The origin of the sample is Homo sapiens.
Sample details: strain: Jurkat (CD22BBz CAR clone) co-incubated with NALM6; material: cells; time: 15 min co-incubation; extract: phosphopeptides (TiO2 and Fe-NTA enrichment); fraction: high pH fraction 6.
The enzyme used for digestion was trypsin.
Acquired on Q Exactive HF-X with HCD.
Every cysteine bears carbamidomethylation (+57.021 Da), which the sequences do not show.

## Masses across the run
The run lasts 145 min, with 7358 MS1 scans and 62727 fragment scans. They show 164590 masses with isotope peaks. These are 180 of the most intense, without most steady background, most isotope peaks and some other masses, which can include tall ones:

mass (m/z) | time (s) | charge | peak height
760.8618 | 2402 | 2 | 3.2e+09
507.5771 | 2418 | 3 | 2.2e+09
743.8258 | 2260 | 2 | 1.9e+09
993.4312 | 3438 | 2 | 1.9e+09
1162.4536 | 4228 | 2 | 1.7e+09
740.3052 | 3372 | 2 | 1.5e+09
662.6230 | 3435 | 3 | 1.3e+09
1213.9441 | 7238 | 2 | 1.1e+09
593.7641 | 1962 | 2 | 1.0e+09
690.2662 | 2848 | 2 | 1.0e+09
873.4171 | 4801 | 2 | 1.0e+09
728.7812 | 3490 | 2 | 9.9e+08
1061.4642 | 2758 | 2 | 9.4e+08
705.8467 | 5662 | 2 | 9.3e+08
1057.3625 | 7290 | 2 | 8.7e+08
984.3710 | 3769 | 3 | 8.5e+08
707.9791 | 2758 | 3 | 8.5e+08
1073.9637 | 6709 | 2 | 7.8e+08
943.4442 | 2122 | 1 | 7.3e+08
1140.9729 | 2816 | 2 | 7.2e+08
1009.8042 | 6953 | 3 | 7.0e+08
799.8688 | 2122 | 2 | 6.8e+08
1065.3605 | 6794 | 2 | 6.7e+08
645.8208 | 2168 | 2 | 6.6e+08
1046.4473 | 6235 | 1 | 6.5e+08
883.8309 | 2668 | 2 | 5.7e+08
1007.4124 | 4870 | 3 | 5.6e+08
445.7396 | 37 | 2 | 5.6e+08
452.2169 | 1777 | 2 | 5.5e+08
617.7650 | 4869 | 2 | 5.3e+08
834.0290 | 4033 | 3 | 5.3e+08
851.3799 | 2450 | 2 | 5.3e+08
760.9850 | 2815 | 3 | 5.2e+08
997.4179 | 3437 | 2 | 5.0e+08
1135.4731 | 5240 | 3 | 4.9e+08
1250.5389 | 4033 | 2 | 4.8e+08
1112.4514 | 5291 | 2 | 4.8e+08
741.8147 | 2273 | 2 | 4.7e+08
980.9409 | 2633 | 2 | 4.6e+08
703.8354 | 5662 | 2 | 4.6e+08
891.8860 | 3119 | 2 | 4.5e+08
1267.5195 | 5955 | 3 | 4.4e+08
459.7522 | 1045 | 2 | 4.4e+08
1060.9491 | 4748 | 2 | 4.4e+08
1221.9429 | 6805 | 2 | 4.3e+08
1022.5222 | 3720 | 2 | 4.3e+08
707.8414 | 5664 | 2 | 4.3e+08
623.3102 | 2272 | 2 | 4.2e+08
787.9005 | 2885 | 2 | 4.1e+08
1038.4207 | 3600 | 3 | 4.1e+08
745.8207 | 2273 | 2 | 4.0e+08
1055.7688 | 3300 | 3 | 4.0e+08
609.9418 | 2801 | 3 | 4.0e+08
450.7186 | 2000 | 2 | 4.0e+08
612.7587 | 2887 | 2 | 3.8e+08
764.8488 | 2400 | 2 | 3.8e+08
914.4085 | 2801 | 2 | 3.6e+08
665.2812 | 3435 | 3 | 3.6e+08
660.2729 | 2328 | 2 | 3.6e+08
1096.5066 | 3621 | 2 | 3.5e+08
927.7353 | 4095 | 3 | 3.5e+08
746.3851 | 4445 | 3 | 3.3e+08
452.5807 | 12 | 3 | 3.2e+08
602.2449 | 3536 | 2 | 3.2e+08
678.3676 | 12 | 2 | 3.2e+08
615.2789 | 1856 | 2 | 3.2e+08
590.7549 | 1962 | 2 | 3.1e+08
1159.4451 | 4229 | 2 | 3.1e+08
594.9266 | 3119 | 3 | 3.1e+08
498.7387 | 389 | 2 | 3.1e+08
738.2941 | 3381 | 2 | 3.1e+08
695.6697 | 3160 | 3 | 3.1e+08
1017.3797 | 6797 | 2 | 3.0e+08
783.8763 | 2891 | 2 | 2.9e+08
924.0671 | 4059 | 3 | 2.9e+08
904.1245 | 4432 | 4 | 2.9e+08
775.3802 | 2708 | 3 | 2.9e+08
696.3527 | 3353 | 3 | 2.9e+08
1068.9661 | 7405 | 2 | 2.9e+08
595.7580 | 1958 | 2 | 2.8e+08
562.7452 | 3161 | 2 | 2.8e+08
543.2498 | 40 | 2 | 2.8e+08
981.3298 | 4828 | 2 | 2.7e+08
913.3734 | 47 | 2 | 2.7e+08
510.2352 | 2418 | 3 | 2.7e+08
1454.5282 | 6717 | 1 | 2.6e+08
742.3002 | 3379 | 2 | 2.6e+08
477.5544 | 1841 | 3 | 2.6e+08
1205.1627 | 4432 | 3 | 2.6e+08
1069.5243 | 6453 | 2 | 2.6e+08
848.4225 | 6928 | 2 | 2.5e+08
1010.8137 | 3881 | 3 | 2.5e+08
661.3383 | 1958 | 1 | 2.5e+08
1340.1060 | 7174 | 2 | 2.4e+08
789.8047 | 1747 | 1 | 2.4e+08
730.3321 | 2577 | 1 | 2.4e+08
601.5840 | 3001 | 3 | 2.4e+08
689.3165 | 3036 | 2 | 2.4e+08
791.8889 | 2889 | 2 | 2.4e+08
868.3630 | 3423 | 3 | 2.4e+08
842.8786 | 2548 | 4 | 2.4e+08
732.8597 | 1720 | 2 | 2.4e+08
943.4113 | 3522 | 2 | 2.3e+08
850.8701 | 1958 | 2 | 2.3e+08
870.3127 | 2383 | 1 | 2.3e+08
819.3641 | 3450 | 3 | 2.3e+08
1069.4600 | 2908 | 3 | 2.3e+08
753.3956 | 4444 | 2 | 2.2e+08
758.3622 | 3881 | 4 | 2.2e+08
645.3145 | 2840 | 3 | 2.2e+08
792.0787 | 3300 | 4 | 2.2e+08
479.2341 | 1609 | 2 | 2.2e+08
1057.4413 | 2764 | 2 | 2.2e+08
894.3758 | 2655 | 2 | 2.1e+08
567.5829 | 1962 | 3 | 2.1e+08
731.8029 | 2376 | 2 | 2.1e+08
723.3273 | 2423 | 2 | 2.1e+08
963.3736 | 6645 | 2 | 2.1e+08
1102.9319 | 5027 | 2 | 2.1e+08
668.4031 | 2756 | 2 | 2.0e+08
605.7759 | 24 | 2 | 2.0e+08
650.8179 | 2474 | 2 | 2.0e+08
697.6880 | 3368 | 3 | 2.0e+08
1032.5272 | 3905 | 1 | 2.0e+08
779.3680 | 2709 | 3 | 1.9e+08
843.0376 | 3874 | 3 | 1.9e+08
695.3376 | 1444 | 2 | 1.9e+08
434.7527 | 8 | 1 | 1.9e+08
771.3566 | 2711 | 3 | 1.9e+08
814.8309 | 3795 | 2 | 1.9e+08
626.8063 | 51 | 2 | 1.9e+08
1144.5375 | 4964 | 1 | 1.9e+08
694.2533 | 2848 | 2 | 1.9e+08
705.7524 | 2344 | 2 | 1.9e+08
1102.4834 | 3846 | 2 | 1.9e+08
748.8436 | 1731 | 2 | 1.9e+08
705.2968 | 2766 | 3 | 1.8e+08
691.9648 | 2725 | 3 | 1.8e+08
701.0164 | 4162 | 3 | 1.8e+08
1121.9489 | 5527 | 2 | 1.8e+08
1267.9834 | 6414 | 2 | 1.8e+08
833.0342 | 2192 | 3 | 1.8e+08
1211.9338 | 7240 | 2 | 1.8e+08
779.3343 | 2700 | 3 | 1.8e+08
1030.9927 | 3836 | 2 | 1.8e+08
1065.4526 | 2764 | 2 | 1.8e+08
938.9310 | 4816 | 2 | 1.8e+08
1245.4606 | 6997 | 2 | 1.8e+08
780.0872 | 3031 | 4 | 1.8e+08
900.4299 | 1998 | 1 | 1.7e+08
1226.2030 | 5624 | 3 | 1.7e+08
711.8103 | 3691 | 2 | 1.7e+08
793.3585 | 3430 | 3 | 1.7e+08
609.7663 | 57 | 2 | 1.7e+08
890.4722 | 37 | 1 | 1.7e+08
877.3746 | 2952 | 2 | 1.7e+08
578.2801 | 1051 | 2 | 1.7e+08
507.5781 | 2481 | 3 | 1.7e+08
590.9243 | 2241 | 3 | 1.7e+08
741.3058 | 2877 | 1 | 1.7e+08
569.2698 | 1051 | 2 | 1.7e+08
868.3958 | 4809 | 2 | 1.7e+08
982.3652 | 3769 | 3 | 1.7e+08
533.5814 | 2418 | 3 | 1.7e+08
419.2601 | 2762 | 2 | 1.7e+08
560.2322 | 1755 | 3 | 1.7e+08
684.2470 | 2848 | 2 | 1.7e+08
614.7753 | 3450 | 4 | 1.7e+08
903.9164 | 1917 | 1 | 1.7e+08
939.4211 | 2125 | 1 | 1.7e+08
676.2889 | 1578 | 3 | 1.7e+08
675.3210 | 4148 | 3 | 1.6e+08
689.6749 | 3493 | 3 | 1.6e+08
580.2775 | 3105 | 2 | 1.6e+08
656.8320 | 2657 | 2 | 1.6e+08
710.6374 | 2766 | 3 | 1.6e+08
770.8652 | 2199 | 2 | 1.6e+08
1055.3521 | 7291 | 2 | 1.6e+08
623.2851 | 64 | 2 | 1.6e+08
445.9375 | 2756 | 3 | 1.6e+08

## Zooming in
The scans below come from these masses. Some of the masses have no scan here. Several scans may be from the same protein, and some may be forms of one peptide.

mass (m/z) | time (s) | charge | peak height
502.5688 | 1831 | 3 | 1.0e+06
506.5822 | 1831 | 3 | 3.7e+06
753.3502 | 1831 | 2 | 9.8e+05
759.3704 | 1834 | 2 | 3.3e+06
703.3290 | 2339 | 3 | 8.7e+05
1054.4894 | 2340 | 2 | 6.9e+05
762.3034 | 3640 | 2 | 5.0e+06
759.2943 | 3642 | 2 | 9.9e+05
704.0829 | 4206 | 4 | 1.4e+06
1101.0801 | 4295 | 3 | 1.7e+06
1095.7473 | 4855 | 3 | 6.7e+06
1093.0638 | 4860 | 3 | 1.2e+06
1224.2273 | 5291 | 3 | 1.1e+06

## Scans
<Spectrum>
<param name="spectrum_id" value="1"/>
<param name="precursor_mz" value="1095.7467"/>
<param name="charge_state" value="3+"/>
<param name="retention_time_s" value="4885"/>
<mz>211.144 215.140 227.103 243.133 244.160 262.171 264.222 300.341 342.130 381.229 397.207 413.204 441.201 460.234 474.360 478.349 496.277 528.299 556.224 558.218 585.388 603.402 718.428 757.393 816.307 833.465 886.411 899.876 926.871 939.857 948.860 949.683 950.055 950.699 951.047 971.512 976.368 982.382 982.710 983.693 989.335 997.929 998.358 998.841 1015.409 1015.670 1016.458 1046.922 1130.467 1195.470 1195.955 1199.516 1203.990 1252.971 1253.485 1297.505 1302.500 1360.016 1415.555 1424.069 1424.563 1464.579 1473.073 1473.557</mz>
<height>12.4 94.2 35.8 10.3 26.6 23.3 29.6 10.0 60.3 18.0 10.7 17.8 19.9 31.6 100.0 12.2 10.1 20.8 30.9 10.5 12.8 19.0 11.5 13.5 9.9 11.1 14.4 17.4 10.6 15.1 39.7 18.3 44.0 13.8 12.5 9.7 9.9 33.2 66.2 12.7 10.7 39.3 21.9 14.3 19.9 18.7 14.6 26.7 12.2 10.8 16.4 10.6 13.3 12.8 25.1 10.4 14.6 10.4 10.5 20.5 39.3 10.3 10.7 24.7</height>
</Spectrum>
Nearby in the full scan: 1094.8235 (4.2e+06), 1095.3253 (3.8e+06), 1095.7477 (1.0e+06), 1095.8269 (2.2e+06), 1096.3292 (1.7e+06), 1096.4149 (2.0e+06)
Best candidate: EIPEDVDMEEEK[+4.0251]ES[+79.9663]EDS[+79.9663]DEENDFTEK[+4.0251]
Match confidence: 90%
From: WD repeat-containing protein 75 (WDR75, Q8IWA0)
Assigned peaks: 215.140 (a2) | 243.133 (b2) | 262.171 (y2-H2O) | 342.130 (internal-PED) | 381.229 (y3) | 441.201 (internal-PEDV) | 528.299 (y4) | 556.224 (internal-PEDVD) | 886.411 (y7) | 976.368 (y15-H2O++) | 1130.467 (y9) | 1195.470 (y19-H3PO4++) | 1199.516 (y10-H3PO4) | 1252.971 (y20-H3PO4++) | 1302.500 (y21-H3PO4++) | 1360.016 (y22-H3PO4++) | 1473.073 (y24-H3PO4++)

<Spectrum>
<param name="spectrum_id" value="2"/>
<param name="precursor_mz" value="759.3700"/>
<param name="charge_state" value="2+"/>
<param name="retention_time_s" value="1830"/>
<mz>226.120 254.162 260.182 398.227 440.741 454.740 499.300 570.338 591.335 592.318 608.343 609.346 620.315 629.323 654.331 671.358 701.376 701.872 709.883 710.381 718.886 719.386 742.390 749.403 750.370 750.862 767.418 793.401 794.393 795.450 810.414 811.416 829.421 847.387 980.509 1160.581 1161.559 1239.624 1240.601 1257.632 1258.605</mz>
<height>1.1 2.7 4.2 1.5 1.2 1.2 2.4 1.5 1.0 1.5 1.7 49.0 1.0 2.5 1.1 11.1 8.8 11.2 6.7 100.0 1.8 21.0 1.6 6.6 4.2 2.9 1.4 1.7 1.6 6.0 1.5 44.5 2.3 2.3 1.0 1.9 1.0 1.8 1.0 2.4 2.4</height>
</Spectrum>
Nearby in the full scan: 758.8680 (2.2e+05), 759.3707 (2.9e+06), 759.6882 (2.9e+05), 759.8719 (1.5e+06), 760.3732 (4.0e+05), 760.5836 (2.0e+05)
Best candidate: R[+6.0201]PPQADAS[+79.9663]PPYAR[+6.0201]
Match confidence: 99%
From: Zinc finger protein 219 (ZNF219, Q9P2Y4)
Assigned peaks: 226.120 (internal-PQ) | 260.182 (b2) | 454.740 (b9-H3PO4++) | 592.318 (y5-NH3) | 609.346 (y5) | 620.315 (b12-H3PO4++) | 629.323 (y12-H3PO4++) | 654.331 (b6-NH3) | 671.358 (b6) | 710.381 (parent-H3PO4++) | 742.390 (b7) | 749.403 (y7-H3PO4) | 750.370 (parent-H2O++) | 750.862 (parent-NH3++) | 811.416 (b8-H3PO4) | 847.387 (y7) | 1160.581 (y11-H3PO4) | 1239.624 (b12-H3PO4) | 1257.632 (y12-H3PO4)

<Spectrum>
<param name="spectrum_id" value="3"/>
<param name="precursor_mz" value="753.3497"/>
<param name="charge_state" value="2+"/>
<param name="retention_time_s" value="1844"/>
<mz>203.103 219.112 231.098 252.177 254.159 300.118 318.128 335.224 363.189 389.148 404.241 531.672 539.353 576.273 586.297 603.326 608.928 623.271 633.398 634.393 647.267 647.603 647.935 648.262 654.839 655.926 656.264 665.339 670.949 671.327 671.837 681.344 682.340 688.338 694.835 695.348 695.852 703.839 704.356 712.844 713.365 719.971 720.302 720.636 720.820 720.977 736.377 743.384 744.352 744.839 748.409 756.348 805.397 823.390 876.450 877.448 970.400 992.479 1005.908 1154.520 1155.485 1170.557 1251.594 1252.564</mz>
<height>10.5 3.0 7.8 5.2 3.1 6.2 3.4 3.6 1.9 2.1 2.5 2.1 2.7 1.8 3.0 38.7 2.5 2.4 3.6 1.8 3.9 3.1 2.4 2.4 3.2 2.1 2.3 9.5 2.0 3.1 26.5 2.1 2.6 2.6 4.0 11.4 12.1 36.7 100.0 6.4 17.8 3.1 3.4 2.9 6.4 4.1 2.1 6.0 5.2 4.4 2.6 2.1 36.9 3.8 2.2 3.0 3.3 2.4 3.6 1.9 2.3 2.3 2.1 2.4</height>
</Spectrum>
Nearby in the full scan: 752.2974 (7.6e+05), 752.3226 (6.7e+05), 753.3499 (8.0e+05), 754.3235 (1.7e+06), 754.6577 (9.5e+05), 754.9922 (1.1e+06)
Best candidate: RPPQADAS[+79.9663]PPYAR
Match confidence: 98%
From: Zinc finger protein 219 (ZNF219, Q9P2Y4)
Assigned peaks: 254.159 (b2) | 586.297 (y5-NH3) | 603.326 (y5) | 665.339 (b6) | 704.356 (parent-H3PO4++) | 736.377 (b7) | 743.384 (y7-H3PO4) | 744.352 (parent-H2O++) | 744.839 (parent-NH3++) | 805.397 (b8-H3PO4) | 1155.485 (y10)

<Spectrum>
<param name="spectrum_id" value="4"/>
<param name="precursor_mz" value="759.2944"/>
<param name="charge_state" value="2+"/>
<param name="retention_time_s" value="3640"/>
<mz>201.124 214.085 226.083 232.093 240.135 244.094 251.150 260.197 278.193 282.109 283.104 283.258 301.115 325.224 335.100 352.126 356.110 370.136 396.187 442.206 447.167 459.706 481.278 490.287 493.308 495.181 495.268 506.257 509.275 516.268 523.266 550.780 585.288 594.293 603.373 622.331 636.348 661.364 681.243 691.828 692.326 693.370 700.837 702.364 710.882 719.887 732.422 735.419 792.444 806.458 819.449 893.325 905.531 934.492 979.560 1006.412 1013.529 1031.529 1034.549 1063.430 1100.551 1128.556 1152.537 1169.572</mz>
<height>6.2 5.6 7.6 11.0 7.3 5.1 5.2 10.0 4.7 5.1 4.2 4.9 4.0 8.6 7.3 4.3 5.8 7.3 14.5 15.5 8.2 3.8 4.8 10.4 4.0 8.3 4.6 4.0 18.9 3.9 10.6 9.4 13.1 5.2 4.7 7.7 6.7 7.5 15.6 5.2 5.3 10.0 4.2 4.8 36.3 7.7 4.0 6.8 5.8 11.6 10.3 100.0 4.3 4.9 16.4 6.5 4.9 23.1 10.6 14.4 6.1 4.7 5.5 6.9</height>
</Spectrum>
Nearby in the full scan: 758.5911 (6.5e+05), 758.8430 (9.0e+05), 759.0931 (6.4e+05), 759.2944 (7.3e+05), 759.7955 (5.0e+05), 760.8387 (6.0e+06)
Best candidate: S[+79.9663]SSLGIPDADCCR
Match confidence: 45%
Runners-up: SS[+79.9663]SLGIPDADCCR (30%); SSS[+79.9663]LGIPDADCCR (20%)
From: Mitogen-activated protein kinase kinase kinase kinase 1 (MAP4K1, Q92918)
Assigned peaks, taking the likeliest candidate: 244.094 (b3-H3PO4) | 447.167 (y7++) | 495.181 (y3) | 681.243 (y5) | 893.325 (y7) | 1006.412 (y8) | 1063.430 (y9)

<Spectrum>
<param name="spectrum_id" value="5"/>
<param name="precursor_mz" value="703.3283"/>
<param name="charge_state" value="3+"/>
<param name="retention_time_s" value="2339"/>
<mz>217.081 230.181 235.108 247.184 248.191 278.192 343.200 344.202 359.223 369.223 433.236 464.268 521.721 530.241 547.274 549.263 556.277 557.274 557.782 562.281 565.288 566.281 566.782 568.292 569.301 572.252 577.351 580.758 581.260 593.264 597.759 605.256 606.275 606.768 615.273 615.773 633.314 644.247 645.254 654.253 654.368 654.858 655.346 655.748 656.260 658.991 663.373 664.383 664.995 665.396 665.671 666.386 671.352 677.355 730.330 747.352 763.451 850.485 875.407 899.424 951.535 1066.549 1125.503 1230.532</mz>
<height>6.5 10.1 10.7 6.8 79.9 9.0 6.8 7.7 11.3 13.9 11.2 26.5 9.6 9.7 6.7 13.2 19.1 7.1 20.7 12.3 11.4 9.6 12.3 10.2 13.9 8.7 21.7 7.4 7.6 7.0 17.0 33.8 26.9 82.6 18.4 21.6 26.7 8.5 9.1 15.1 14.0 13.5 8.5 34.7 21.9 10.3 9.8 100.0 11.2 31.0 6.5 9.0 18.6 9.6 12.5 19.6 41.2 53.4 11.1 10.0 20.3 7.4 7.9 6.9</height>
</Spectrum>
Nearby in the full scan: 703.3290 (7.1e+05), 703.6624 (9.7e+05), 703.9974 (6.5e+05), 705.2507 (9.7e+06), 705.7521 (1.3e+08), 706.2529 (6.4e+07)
Best candidate: K[+4.0251]ANDEANQS[+79.9663]DTSVSLSEPK[+4.0251]
Match confidence: 99%
From: Centrosomal protein 43 (CEP43, O95684)
Assigned peaks: 217.081 (internal-DT) | 230.181 (y2-H2O) | 248.191 (y2) | 359.223 (y3-H2O) | 433.236 (b4) | 464.268 (y4) | 530.241 (b10-H3PO4++) | 562.281 (b5) | 568.292 (y11-H3PO4++) | 577.351 (y5) | 580.758 (b11-H3PO4++) | 581.260 (b11-H3PO4++ iso1) | 633.314 (b6) | 664.383 (y6) | 730.330 (b7-NH3) | 747.352 (b7) | 763.451 (y7) | 850.485 (y8) | 875.407 (b8) | 951.535 (y9) | 1066.549 (y10)

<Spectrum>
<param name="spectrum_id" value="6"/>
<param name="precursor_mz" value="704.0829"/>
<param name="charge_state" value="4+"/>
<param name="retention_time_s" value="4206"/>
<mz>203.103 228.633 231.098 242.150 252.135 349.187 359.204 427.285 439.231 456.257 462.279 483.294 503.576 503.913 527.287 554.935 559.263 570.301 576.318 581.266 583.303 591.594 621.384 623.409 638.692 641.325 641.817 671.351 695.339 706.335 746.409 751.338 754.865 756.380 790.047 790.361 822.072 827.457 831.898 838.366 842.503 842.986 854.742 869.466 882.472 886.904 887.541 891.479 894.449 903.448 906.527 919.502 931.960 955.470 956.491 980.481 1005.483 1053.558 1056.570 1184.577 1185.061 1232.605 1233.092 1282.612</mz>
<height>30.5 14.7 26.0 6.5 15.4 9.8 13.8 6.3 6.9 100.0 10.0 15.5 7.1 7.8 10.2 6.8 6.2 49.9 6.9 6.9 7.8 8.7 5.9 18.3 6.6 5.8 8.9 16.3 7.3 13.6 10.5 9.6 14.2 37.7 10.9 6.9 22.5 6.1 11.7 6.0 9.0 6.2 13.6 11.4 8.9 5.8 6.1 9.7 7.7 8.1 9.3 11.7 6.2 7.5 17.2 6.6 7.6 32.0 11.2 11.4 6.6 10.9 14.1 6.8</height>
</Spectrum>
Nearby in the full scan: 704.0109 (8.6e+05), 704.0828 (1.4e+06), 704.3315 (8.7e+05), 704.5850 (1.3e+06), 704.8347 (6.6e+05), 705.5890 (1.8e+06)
Best candidate: PGPPPSTSS[+79.9663]PHLTAHSEPSLWNPPSR
Match confidence: 45%
Runners-up: PGPPPSTS[+79.9663]SPHLTAHSEPSLWNPPSR (15%); PGPPPS[+79.9663]TSSPHLTAHSEPSLWNPPSR (15%); PGPPPST[+79.9663]SSPHLTAHSEPSLWNPPSR (5%)
From: Mitogen-activated protein kinase kinase kinase kinase 1 (MAP4K1, Q92918), if the peptide is right
Assigned peaks, taking the likeliest candidate: 228.633 (y4++) | 252.135 (b3) | 349.187 (b4) | 359.204 (y3) | 439.231 (y4-NH3) | 456.257 (y4) | 570.301 (y5) | 695.339 (y12-NH3++) | 756.380 (y6) | 831.898 (b17-H3PO4++) | 869.466 (y7) | 956.491 (y8) | 980.481 (b20-H3PO4++) | 1053.558 (y9) | 1232.605 (y23-H3PO4++)

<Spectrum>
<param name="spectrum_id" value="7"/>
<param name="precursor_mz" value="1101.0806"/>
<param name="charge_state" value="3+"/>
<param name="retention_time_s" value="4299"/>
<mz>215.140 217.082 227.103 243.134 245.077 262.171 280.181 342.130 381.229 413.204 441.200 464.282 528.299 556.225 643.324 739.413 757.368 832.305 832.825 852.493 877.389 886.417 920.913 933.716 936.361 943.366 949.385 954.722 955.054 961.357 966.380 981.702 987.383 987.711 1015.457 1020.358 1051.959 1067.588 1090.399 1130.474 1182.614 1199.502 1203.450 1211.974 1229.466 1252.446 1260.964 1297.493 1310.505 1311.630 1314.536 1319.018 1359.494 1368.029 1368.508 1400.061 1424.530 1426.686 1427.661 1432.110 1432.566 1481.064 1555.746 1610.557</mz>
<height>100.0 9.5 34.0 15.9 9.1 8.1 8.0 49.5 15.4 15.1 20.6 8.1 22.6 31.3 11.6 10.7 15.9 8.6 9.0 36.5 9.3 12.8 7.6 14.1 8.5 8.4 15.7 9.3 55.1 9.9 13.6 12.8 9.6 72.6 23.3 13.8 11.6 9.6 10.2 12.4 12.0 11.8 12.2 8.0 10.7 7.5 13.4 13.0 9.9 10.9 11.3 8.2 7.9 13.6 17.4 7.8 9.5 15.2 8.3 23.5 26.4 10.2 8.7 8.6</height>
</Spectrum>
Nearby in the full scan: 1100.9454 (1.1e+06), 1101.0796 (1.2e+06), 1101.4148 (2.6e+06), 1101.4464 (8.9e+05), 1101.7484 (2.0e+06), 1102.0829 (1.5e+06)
Compared with scan 1, the neutral mass is about 16.00 Da heavier. Recurring here: that scan's b2, y3, y4, y7 and y9.
Best candidate: EIPEDVDM[+15.9949]EEEK[+4.0251]ES[+79.9663]EDS[+79.9663]DEENDFTEK[+4.0251]
Match confidence: 99%
From: WD repeat-containing protein 75 (WDR75, Q8IWA0)
Assigned peaks: 215.140 (a2) | 243.134 (b2) | 262.171 (y2-H2O) | 280.181 (y2) | 342.130 (internal-PED) | 381.229 (y3) | 441.200 (internal-PEDV) | 528.299 (y4) | 556.225 (internal-PEDVD) | 643.324 (y5) | 757.368 (y6) | 886.417 (y7) | 936.361 (b15-H2O++) | 1015.457 (y8) | 1130.474 (y9) | 1199.502 (y10-H3PO4) | 1252.446 (y19++) | 1260.964 (y20-H3PO4++) | 1297.493 (y10) | 1310.505 (y21-H3PO4++) | 1314.536 (y11-H3PO4) | 1359.494 (y21++) | 1368.029 (y22-H3PO4++) | 1481.064 (y24-H3PO4++) | 1610.557 (y13-H3PO4)

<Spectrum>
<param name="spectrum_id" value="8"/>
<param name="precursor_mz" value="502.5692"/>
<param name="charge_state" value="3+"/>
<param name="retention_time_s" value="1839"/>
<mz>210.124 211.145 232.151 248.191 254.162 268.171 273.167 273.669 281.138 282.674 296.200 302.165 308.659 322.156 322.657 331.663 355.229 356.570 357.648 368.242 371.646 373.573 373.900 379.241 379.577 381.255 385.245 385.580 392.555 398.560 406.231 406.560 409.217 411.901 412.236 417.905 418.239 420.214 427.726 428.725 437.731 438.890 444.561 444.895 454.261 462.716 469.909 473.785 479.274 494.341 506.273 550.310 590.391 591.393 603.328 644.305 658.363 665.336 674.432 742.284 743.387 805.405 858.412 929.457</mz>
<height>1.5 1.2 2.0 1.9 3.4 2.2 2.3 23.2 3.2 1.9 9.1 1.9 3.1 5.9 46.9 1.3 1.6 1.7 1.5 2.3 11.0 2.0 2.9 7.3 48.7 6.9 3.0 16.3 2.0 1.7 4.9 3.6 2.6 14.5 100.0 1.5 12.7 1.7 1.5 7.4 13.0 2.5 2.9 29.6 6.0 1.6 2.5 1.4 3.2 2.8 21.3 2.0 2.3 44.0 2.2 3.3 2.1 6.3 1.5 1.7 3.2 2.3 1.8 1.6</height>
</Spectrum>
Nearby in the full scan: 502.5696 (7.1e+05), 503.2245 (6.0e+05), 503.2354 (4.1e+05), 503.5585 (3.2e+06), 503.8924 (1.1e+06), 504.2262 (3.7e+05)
Same neutral mass as scan 3, at another charge and at about the same time. Shared peaks include scan 3's b2, b6 and y5.
Best candidate: RPPQADAS[+79.9663]PPYAR
Match confidence: 90%
From: Zinc finger protein 219 (ZNF219, Q9P2Y4)
Assigned peaks: 254.162 (b2) | 302.165 (y5++) | 409.217 (y3) | 469.909 (parent-H3PO4+++) | 479.274 (b4) | 506.273 (y4) | 550.310 (b5) | 603.328 (y5) | 665.336 (b6) | 743.387 (y7-H3PO4) | 805.405 (b8-H3PO4) | 858.412 (y8-H3PO4) | 929.457 (y9-H3PO4)

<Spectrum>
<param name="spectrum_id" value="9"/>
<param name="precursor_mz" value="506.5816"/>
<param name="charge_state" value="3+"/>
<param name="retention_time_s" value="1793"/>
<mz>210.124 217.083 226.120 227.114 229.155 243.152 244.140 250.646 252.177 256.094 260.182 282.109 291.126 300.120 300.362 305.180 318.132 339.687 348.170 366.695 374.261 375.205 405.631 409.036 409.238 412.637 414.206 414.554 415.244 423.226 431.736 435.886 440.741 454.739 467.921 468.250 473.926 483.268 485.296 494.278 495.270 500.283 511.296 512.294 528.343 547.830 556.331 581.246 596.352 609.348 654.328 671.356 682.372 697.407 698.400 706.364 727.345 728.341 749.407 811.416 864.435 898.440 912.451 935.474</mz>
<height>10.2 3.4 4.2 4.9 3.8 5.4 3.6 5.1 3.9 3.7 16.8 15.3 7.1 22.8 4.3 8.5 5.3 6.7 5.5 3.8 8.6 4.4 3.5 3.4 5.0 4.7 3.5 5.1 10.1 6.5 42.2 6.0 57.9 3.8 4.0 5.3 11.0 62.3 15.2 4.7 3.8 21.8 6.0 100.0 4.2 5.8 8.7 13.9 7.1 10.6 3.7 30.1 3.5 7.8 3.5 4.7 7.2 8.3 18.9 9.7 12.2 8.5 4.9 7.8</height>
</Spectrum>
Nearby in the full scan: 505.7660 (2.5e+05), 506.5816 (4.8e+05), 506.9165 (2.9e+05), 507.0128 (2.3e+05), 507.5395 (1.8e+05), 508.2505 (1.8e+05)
Same neutral mass as scan 2, in a different charge state. Shared peaks include scan 2's b2, b6 and y5.
Best candidate: R[+6.0201]PPQADAS[+79.9663]PPYAR[+6.0201]
Match confidence: 99%
From: Zinc finger protein 219 (ZNF219, Q9P2Y4)
Assigned peaks: 226.120 (internal-PQ) | 243.152 (b4++) | 252.177 (y2) | 260.182 (b2) | 305.180 (y5++) | 339.687 (y6-H3PO4++) | 375.205 (y7-H3PO4++) | 415.244 (y3) | 454.739 (b9-H3PO4++) | 473.926 (parent-H3PO4+++) | 485.296 (b4) | 495.270 (y4-NH3) | 512.294 (y4) | 556.331 (b5) | 581.246 (y10++) | 609.348 (y5) | 654.328 (b6-NH3) | 671.356 (b6) | 749.407 (y7-H3PO4) | 811.416 (b8-H3PO4) | 864.435 (y8-H3PO4) | 935.474 (y9-H3PO4)

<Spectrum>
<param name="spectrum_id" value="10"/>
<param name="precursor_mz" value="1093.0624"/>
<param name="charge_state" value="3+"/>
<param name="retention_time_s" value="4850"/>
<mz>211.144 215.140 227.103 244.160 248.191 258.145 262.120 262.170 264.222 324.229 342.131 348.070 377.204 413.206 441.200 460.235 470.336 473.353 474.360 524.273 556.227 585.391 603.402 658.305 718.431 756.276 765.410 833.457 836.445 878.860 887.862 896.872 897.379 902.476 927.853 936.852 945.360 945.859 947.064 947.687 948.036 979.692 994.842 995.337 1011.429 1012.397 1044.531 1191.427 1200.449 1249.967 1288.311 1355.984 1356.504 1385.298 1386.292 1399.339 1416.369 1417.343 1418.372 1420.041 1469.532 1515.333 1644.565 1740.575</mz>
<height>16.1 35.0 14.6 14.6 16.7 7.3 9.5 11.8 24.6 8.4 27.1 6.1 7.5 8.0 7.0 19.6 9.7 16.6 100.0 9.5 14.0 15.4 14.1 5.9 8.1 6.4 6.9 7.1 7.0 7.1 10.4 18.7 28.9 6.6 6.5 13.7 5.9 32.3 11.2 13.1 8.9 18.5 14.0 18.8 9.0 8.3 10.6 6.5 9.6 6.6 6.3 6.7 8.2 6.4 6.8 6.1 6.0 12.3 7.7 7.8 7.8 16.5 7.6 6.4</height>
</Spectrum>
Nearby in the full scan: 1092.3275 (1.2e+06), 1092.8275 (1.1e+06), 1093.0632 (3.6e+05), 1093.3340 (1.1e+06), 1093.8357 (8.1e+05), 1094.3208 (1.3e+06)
Best candidate: EIPEDVDMEEEKES[+79.9663]EDS[+79.9663]DEENDFTEK
Match confidence: 60%
From: WD repeat-containing protein 75 (WDR75, Q8IWA0), if the peptide is right
Assigned peaks: 215.140 (a2) | 258.145 (y2-H2O) | 377.204 (y3) | 524.273 (y4) | 1011.429 (y8) | 1191.427 (y19-H3PO4++) | 1355.984 (y22-H3PO4++)

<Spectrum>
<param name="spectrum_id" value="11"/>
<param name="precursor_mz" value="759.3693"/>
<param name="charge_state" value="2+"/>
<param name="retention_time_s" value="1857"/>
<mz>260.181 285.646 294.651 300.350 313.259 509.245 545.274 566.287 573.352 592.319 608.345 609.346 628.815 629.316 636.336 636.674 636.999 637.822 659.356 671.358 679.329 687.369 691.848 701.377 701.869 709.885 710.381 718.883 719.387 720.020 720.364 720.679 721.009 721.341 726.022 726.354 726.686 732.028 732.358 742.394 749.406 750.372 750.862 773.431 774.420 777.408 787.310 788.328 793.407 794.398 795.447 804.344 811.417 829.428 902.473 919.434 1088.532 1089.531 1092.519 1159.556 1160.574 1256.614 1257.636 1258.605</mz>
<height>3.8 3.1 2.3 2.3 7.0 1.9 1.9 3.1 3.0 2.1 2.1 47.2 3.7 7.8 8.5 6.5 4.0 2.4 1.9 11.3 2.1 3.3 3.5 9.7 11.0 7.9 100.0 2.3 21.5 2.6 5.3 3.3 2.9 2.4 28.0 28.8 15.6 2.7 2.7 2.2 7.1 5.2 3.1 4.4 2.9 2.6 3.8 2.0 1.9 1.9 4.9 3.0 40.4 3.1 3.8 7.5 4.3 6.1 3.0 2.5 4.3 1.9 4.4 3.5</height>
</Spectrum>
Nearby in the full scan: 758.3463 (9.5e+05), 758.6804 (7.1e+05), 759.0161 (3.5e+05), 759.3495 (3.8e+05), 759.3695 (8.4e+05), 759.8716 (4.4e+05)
Same neutral mass as scan 9, at another charge. The peaks in common include that scan's b2, b6 and y5.
Best candidate: R[+6.0201]PPQADAS[+79.9663]PPYAR[+6.0201]
Match confidence: 80%
From: Zinc finger protein 219 (ZNF219, Q9P2Y4), if the peptide is right
Assigned peaks: 260.181 (b2) | 592.319 (y5-NH3) | 609.346 (y5) | 629.316 (y12-H3PO4++) | 671.358 (b6) | 710.381 (parent-H3PO4++) | 742.394 (b7) | 749.406 (y7-H3PO4) | 750.372 (parent-H2O++) | 750.862 (parent-NH3++) | 811.417 (b8-H3PO4) | 1160.574 (y11-H3PO4) | 1257.636 (y12-H3PO4)

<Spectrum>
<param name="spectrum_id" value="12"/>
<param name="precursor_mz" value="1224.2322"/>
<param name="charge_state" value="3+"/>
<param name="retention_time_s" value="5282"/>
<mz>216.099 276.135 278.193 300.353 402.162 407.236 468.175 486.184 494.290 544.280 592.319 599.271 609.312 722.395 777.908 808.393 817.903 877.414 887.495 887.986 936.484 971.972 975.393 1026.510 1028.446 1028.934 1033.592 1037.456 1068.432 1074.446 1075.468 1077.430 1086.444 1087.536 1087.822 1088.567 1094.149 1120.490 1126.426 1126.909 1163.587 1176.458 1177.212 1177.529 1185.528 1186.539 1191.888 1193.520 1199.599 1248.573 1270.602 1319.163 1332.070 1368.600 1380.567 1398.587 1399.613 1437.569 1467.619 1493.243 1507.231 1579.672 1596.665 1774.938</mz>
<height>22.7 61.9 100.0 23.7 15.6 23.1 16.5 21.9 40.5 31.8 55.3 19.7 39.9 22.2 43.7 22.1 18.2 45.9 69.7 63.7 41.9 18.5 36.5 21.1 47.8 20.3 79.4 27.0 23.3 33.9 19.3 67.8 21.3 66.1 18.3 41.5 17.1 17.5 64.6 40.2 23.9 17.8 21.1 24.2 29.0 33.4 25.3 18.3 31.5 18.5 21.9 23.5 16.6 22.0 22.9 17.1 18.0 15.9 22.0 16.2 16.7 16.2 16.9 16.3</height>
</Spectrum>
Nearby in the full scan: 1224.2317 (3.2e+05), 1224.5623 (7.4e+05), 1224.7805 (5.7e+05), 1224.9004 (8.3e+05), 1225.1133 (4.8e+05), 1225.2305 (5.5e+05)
Best candidate: FQSQADQDQQASGLQS[+79.9663]PPSR[+6.0201]DLS[+79.9663]PTLIDNSAAK[+4.0251]
Match confidence: 40%
Runners-up: FQSQADQDQQAS[+79.9663]GLQSPPSR[+6.0201]DLS[+79.9663]PTLIDNSAAK[+4.0251] (10%); FQSQADQDQQASGLQS[+79.9663]PPS[+79.9663]R[+6.0201]DLSPTLIDNSAAK[+4.0251] (5%)
From: CTTNBP2 N-terminal-like protein (CTTNBP2NL, Q9P2B4), if the peptide is right
Assigned peaks, taking the likeliest candidate: 276.135 (b2) | 494.290 (y5) | 609.312 (y6) | 722.395 (y7) | 887.495 (y17-H3PO4++) | 936.484 (y17++) | 1033.592 (y10) | 1163.587 (y22-H3PO4++)

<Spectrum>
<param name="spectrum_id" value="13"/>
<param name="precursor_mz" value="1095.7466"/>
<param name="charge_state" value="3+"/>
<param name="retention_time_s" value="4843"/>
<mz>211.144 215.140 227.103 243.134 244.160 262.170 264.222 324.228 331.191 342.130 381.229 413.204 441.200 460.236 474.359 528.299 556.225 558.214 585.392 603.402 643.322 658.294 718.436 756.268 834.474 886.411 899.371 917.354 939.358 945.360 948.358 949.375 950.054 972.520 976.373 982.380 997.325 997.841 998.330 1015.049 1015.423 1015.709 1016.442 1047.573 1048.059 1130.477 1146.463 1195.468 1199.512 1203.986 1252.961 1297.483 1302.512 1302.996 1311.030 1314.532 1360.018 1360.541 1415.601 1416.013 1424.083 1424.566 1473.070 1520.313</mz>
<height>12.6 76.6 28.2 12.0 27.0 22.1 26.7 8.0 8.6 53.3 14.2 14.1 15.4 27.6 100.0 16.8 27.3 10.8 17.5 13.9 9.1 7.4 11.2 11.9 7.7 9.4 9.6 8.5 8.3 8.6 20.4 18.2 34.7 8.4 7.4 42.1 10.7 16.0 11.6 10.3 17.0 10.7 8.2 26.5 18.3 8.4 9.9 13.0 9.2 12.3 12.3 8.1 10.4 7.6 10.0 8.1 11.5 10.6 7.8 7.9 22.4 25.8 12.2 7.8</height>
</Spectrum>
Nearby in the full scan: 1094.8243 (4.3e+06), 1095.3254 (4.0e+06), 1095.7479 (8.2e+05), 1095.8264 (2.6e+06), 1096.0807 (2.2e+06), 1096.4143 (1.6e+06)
The same precursor as scan 1. The peaks in common include that scan's b2, y3, y4, y7 and y9.
Best candidate: EIPEDVDMEEEK[+4.0251]ES[+79.9663]EDS[+79.9663]DEENDFTEK[+4.0251]
Match confidence: 90%
From: WD repeat-containing protein 75 (WDR75, Q8IWA0)
Assigned peaks: 215.140 (a2) | 243.134 (b2) | 262.170 (y2-H2O) | 342.130 (internal-PED) | 381.229 (y3) | 441.200 (internal-PEDV) | 528.299 (y4) | 556.225 (internal-PEDVD) | 558.214 (internal-EK[+4.0251]ES[+79.9663]) | 643.322 (y5) | 886.411 (y7) | 1130.477 (y9) | 1195.468 (y19-H3PO4++) | 1199.512 (y10-H3PO4) | 1252.961 (y20-H3PO4++) | 1297.483 (y10) | 1302.512 (y21-H3PO4++) | 1314.532 (y11-H3PO4) | 1360.018 (y22-H3PO4++) | 1473.070 (y24-H3PO4++)

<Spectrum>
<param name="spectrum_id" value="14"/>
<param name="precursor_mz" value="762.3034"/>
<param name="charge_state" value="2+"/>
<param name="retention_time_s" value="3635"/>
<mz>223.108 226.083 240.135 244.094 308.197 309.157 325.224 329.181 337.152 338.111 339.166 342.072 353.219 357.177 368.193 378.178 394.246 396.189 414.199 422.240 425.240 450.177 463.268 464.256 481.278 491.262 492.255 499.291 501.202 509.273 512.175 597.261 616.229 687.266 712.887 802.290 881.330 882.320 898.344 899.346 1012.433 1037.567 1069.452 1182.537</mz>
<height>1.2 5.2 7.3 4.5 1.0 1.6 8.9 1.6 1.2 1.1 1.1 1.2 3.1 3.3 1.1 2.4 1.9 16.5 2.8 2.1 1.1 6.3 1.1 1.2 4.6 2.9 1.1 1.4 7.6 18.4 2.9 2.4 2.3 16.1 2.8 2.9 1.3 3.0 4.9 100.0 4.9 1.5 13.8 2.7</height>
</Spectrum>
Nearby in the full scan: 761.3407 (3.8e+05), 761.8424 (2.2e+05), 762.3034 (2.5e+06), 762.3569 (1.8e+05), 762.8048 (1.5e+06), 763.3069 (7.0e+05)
Best candidate: S[+79.9663]SSLGIPDADCCR[+6.0201]
Match confidence: 40%
Runners-up: SS[+79.9663]SLGIPDADCCR[+6.0201] (35%); SSS[+79.9663]LGIPDADCCR[+6.0201] (25%)
From: Mitogen-activated protein kinase kinase kinase kinase 1 (MAP4K1, Q92918)
Assigned peaks, taking the likeliest candidate: 244.094 (b3-H3PO4) | 342.072 (b3) | 357.177 (b4-H3PO4) | 414.199 (b5-H3PO4) | 450.177 (y7++) | 501.202 (y3) | 512.175 (b5) | 616.229 (y4) | 687.266 (y5) | 802.290 (y6) | 881.330 (y7-H2O) | 882.320 (y7-NH3) | 899.346 (y7) | 1012.433 (y8) | 1069.452 (y9) | 1182.537 (y10)

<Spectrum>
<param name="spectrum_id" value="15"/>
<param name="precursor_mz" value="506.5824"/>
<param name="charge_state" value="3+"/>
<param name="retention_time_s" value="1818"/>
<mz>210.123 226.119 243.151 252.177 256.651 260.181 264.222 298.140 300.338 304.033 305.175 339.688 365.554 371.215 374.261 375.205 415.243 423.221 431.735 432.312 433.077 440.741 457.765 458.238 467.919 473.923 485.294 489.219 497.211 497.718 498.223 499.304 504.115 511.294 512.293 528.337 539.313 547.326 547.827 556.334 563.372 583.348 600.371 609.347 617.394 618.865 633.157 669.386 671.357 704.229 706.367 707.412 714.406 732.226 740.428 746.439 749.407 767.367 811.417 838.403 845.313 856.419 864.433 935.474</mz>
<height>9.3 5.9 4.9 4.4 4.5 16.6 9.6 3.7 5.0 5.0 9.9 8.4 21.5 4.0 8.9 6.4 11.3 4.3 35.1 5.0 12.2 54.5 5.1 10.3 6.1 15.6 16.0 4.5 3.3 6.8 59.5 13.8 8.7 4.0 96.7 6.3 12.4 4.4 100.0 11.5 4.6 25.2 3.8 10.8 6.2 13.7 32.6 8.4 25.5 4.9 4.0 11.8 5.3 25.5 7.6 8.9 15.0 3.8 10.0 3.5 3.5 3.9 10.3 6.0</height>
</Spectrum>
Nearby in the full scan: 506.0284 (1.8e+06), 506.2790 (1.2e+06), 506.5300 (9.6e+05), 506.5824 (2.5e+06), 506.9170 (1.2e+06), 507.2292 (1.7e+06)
The same neutral mass as scan 2, in a different charge state and at about the same time. Shared peaks include that scan's b2, b6 and y5.
Best candidate: R[+6.0201]PPQADAS[+79.9663]PPYAR[+6.0201]
Match confidence: 99%
From: Zinc finger protein 219 (ZNF219, Q9P2Y4)
Assigned peaks: 243.151 (b4++) | 252.177 (y2) | 256.651 (y4++) | 260.181 (b2) | 305.175 (y5++) | 339.688 (y6-H3PO4++) | 375.205 (y7-H3PO4++) | 415.243 (y3) | 473.923 (parent-H3PO4+++) | 485.294 (b4) | 512.293 (y4) | 528.337 (a5) | 556.334 (b5) | 609.347 (y5) | 671.357 (b6) | 749.407 (y7-H3PO4) | 811.417 (b8-H3PO4) | 864.433 (y8-H3PO4) | 935.474 (y9-H3PO4)

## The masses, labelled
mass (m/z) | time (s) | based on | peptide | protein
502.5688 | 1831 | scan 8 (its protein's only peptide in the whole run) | RPPQADAS[+79.9663]PPYAR | ZNF219 (rests on one peptide)
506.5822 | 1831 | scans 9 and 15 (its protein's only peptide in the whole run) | R[+6.0201]PPQADAS[+79.9663]PPYAR[+6.0201] | ZNF219 (rests on one peptide)
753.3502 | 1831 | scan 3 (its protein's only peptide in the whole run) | RPPQADAS[+79.9663]PPYAR | ZNF219 (rests on one peptide)
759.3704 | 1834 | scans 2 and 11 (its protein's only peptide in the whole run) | R[+6.0201]PPQADAS[+79.9663]PPYAR[+6.0201] | ZNF219 (rests on one peptide)
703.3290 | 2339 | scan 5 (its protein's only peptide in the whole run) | K[+4.0251]ANDEANQS[+79.9663]DTSVSLSEPK[+4.0251] | CEP43 (rests on one peptide)
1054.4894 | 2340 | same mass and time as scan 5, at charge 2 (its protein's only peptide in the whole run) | K[+4.0251]ANDEANQS[+79.9663]DTSVSLSEPK[+4.0251] | CEP43 (rests on one peptide)
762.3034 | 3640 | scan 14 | S[+79.9663]SSLGIPDADCCR[+6.0201] (site uncertain) | MAP4K1
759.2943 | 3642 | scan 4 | S[+79.9663]SSLGIPDADCCR (site uncertain) | MAP4K1
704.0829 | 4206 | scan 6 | PGPPPSTSS[+79.9663]PHLTAHSEPSLWNPPSR (only a guess) | MAP4K1, if the peptide is right
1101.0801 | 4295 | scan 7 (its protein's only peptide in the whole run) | EIPEDVDM[+15.9949]EEEK[+4.0251]ES[+79.9663]EDS[+79.9663]DEENDFTEK[+4.0251] | WDR75 (rests on one peptide)
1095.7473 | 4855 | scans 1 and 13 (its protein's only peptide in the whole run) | EIPEDVDMEEEK[+4.0251]ES[+79.9663]EDS[+79.9663]DEENDFTEK[+4.0251] | WDR75 (rests on one peptide)
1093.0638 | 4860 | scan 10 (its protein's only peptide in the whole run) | EIPEDVDMEEEKES[+79.9663]EDS[+79.9663]DEENDFTEK (uncertain) | WDR75, if the peptide is right (rests on one peptide)
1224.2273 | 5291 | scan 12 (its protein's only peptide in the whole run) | FQSQADQDQQASGLQS[+79.9663]PPSR[+6.0201]DLS[+79.9663]PTLIDNSAAK[+4.0251] (only a guess) | CTTNBP2NL, if the peptide is right (rests on one peptide)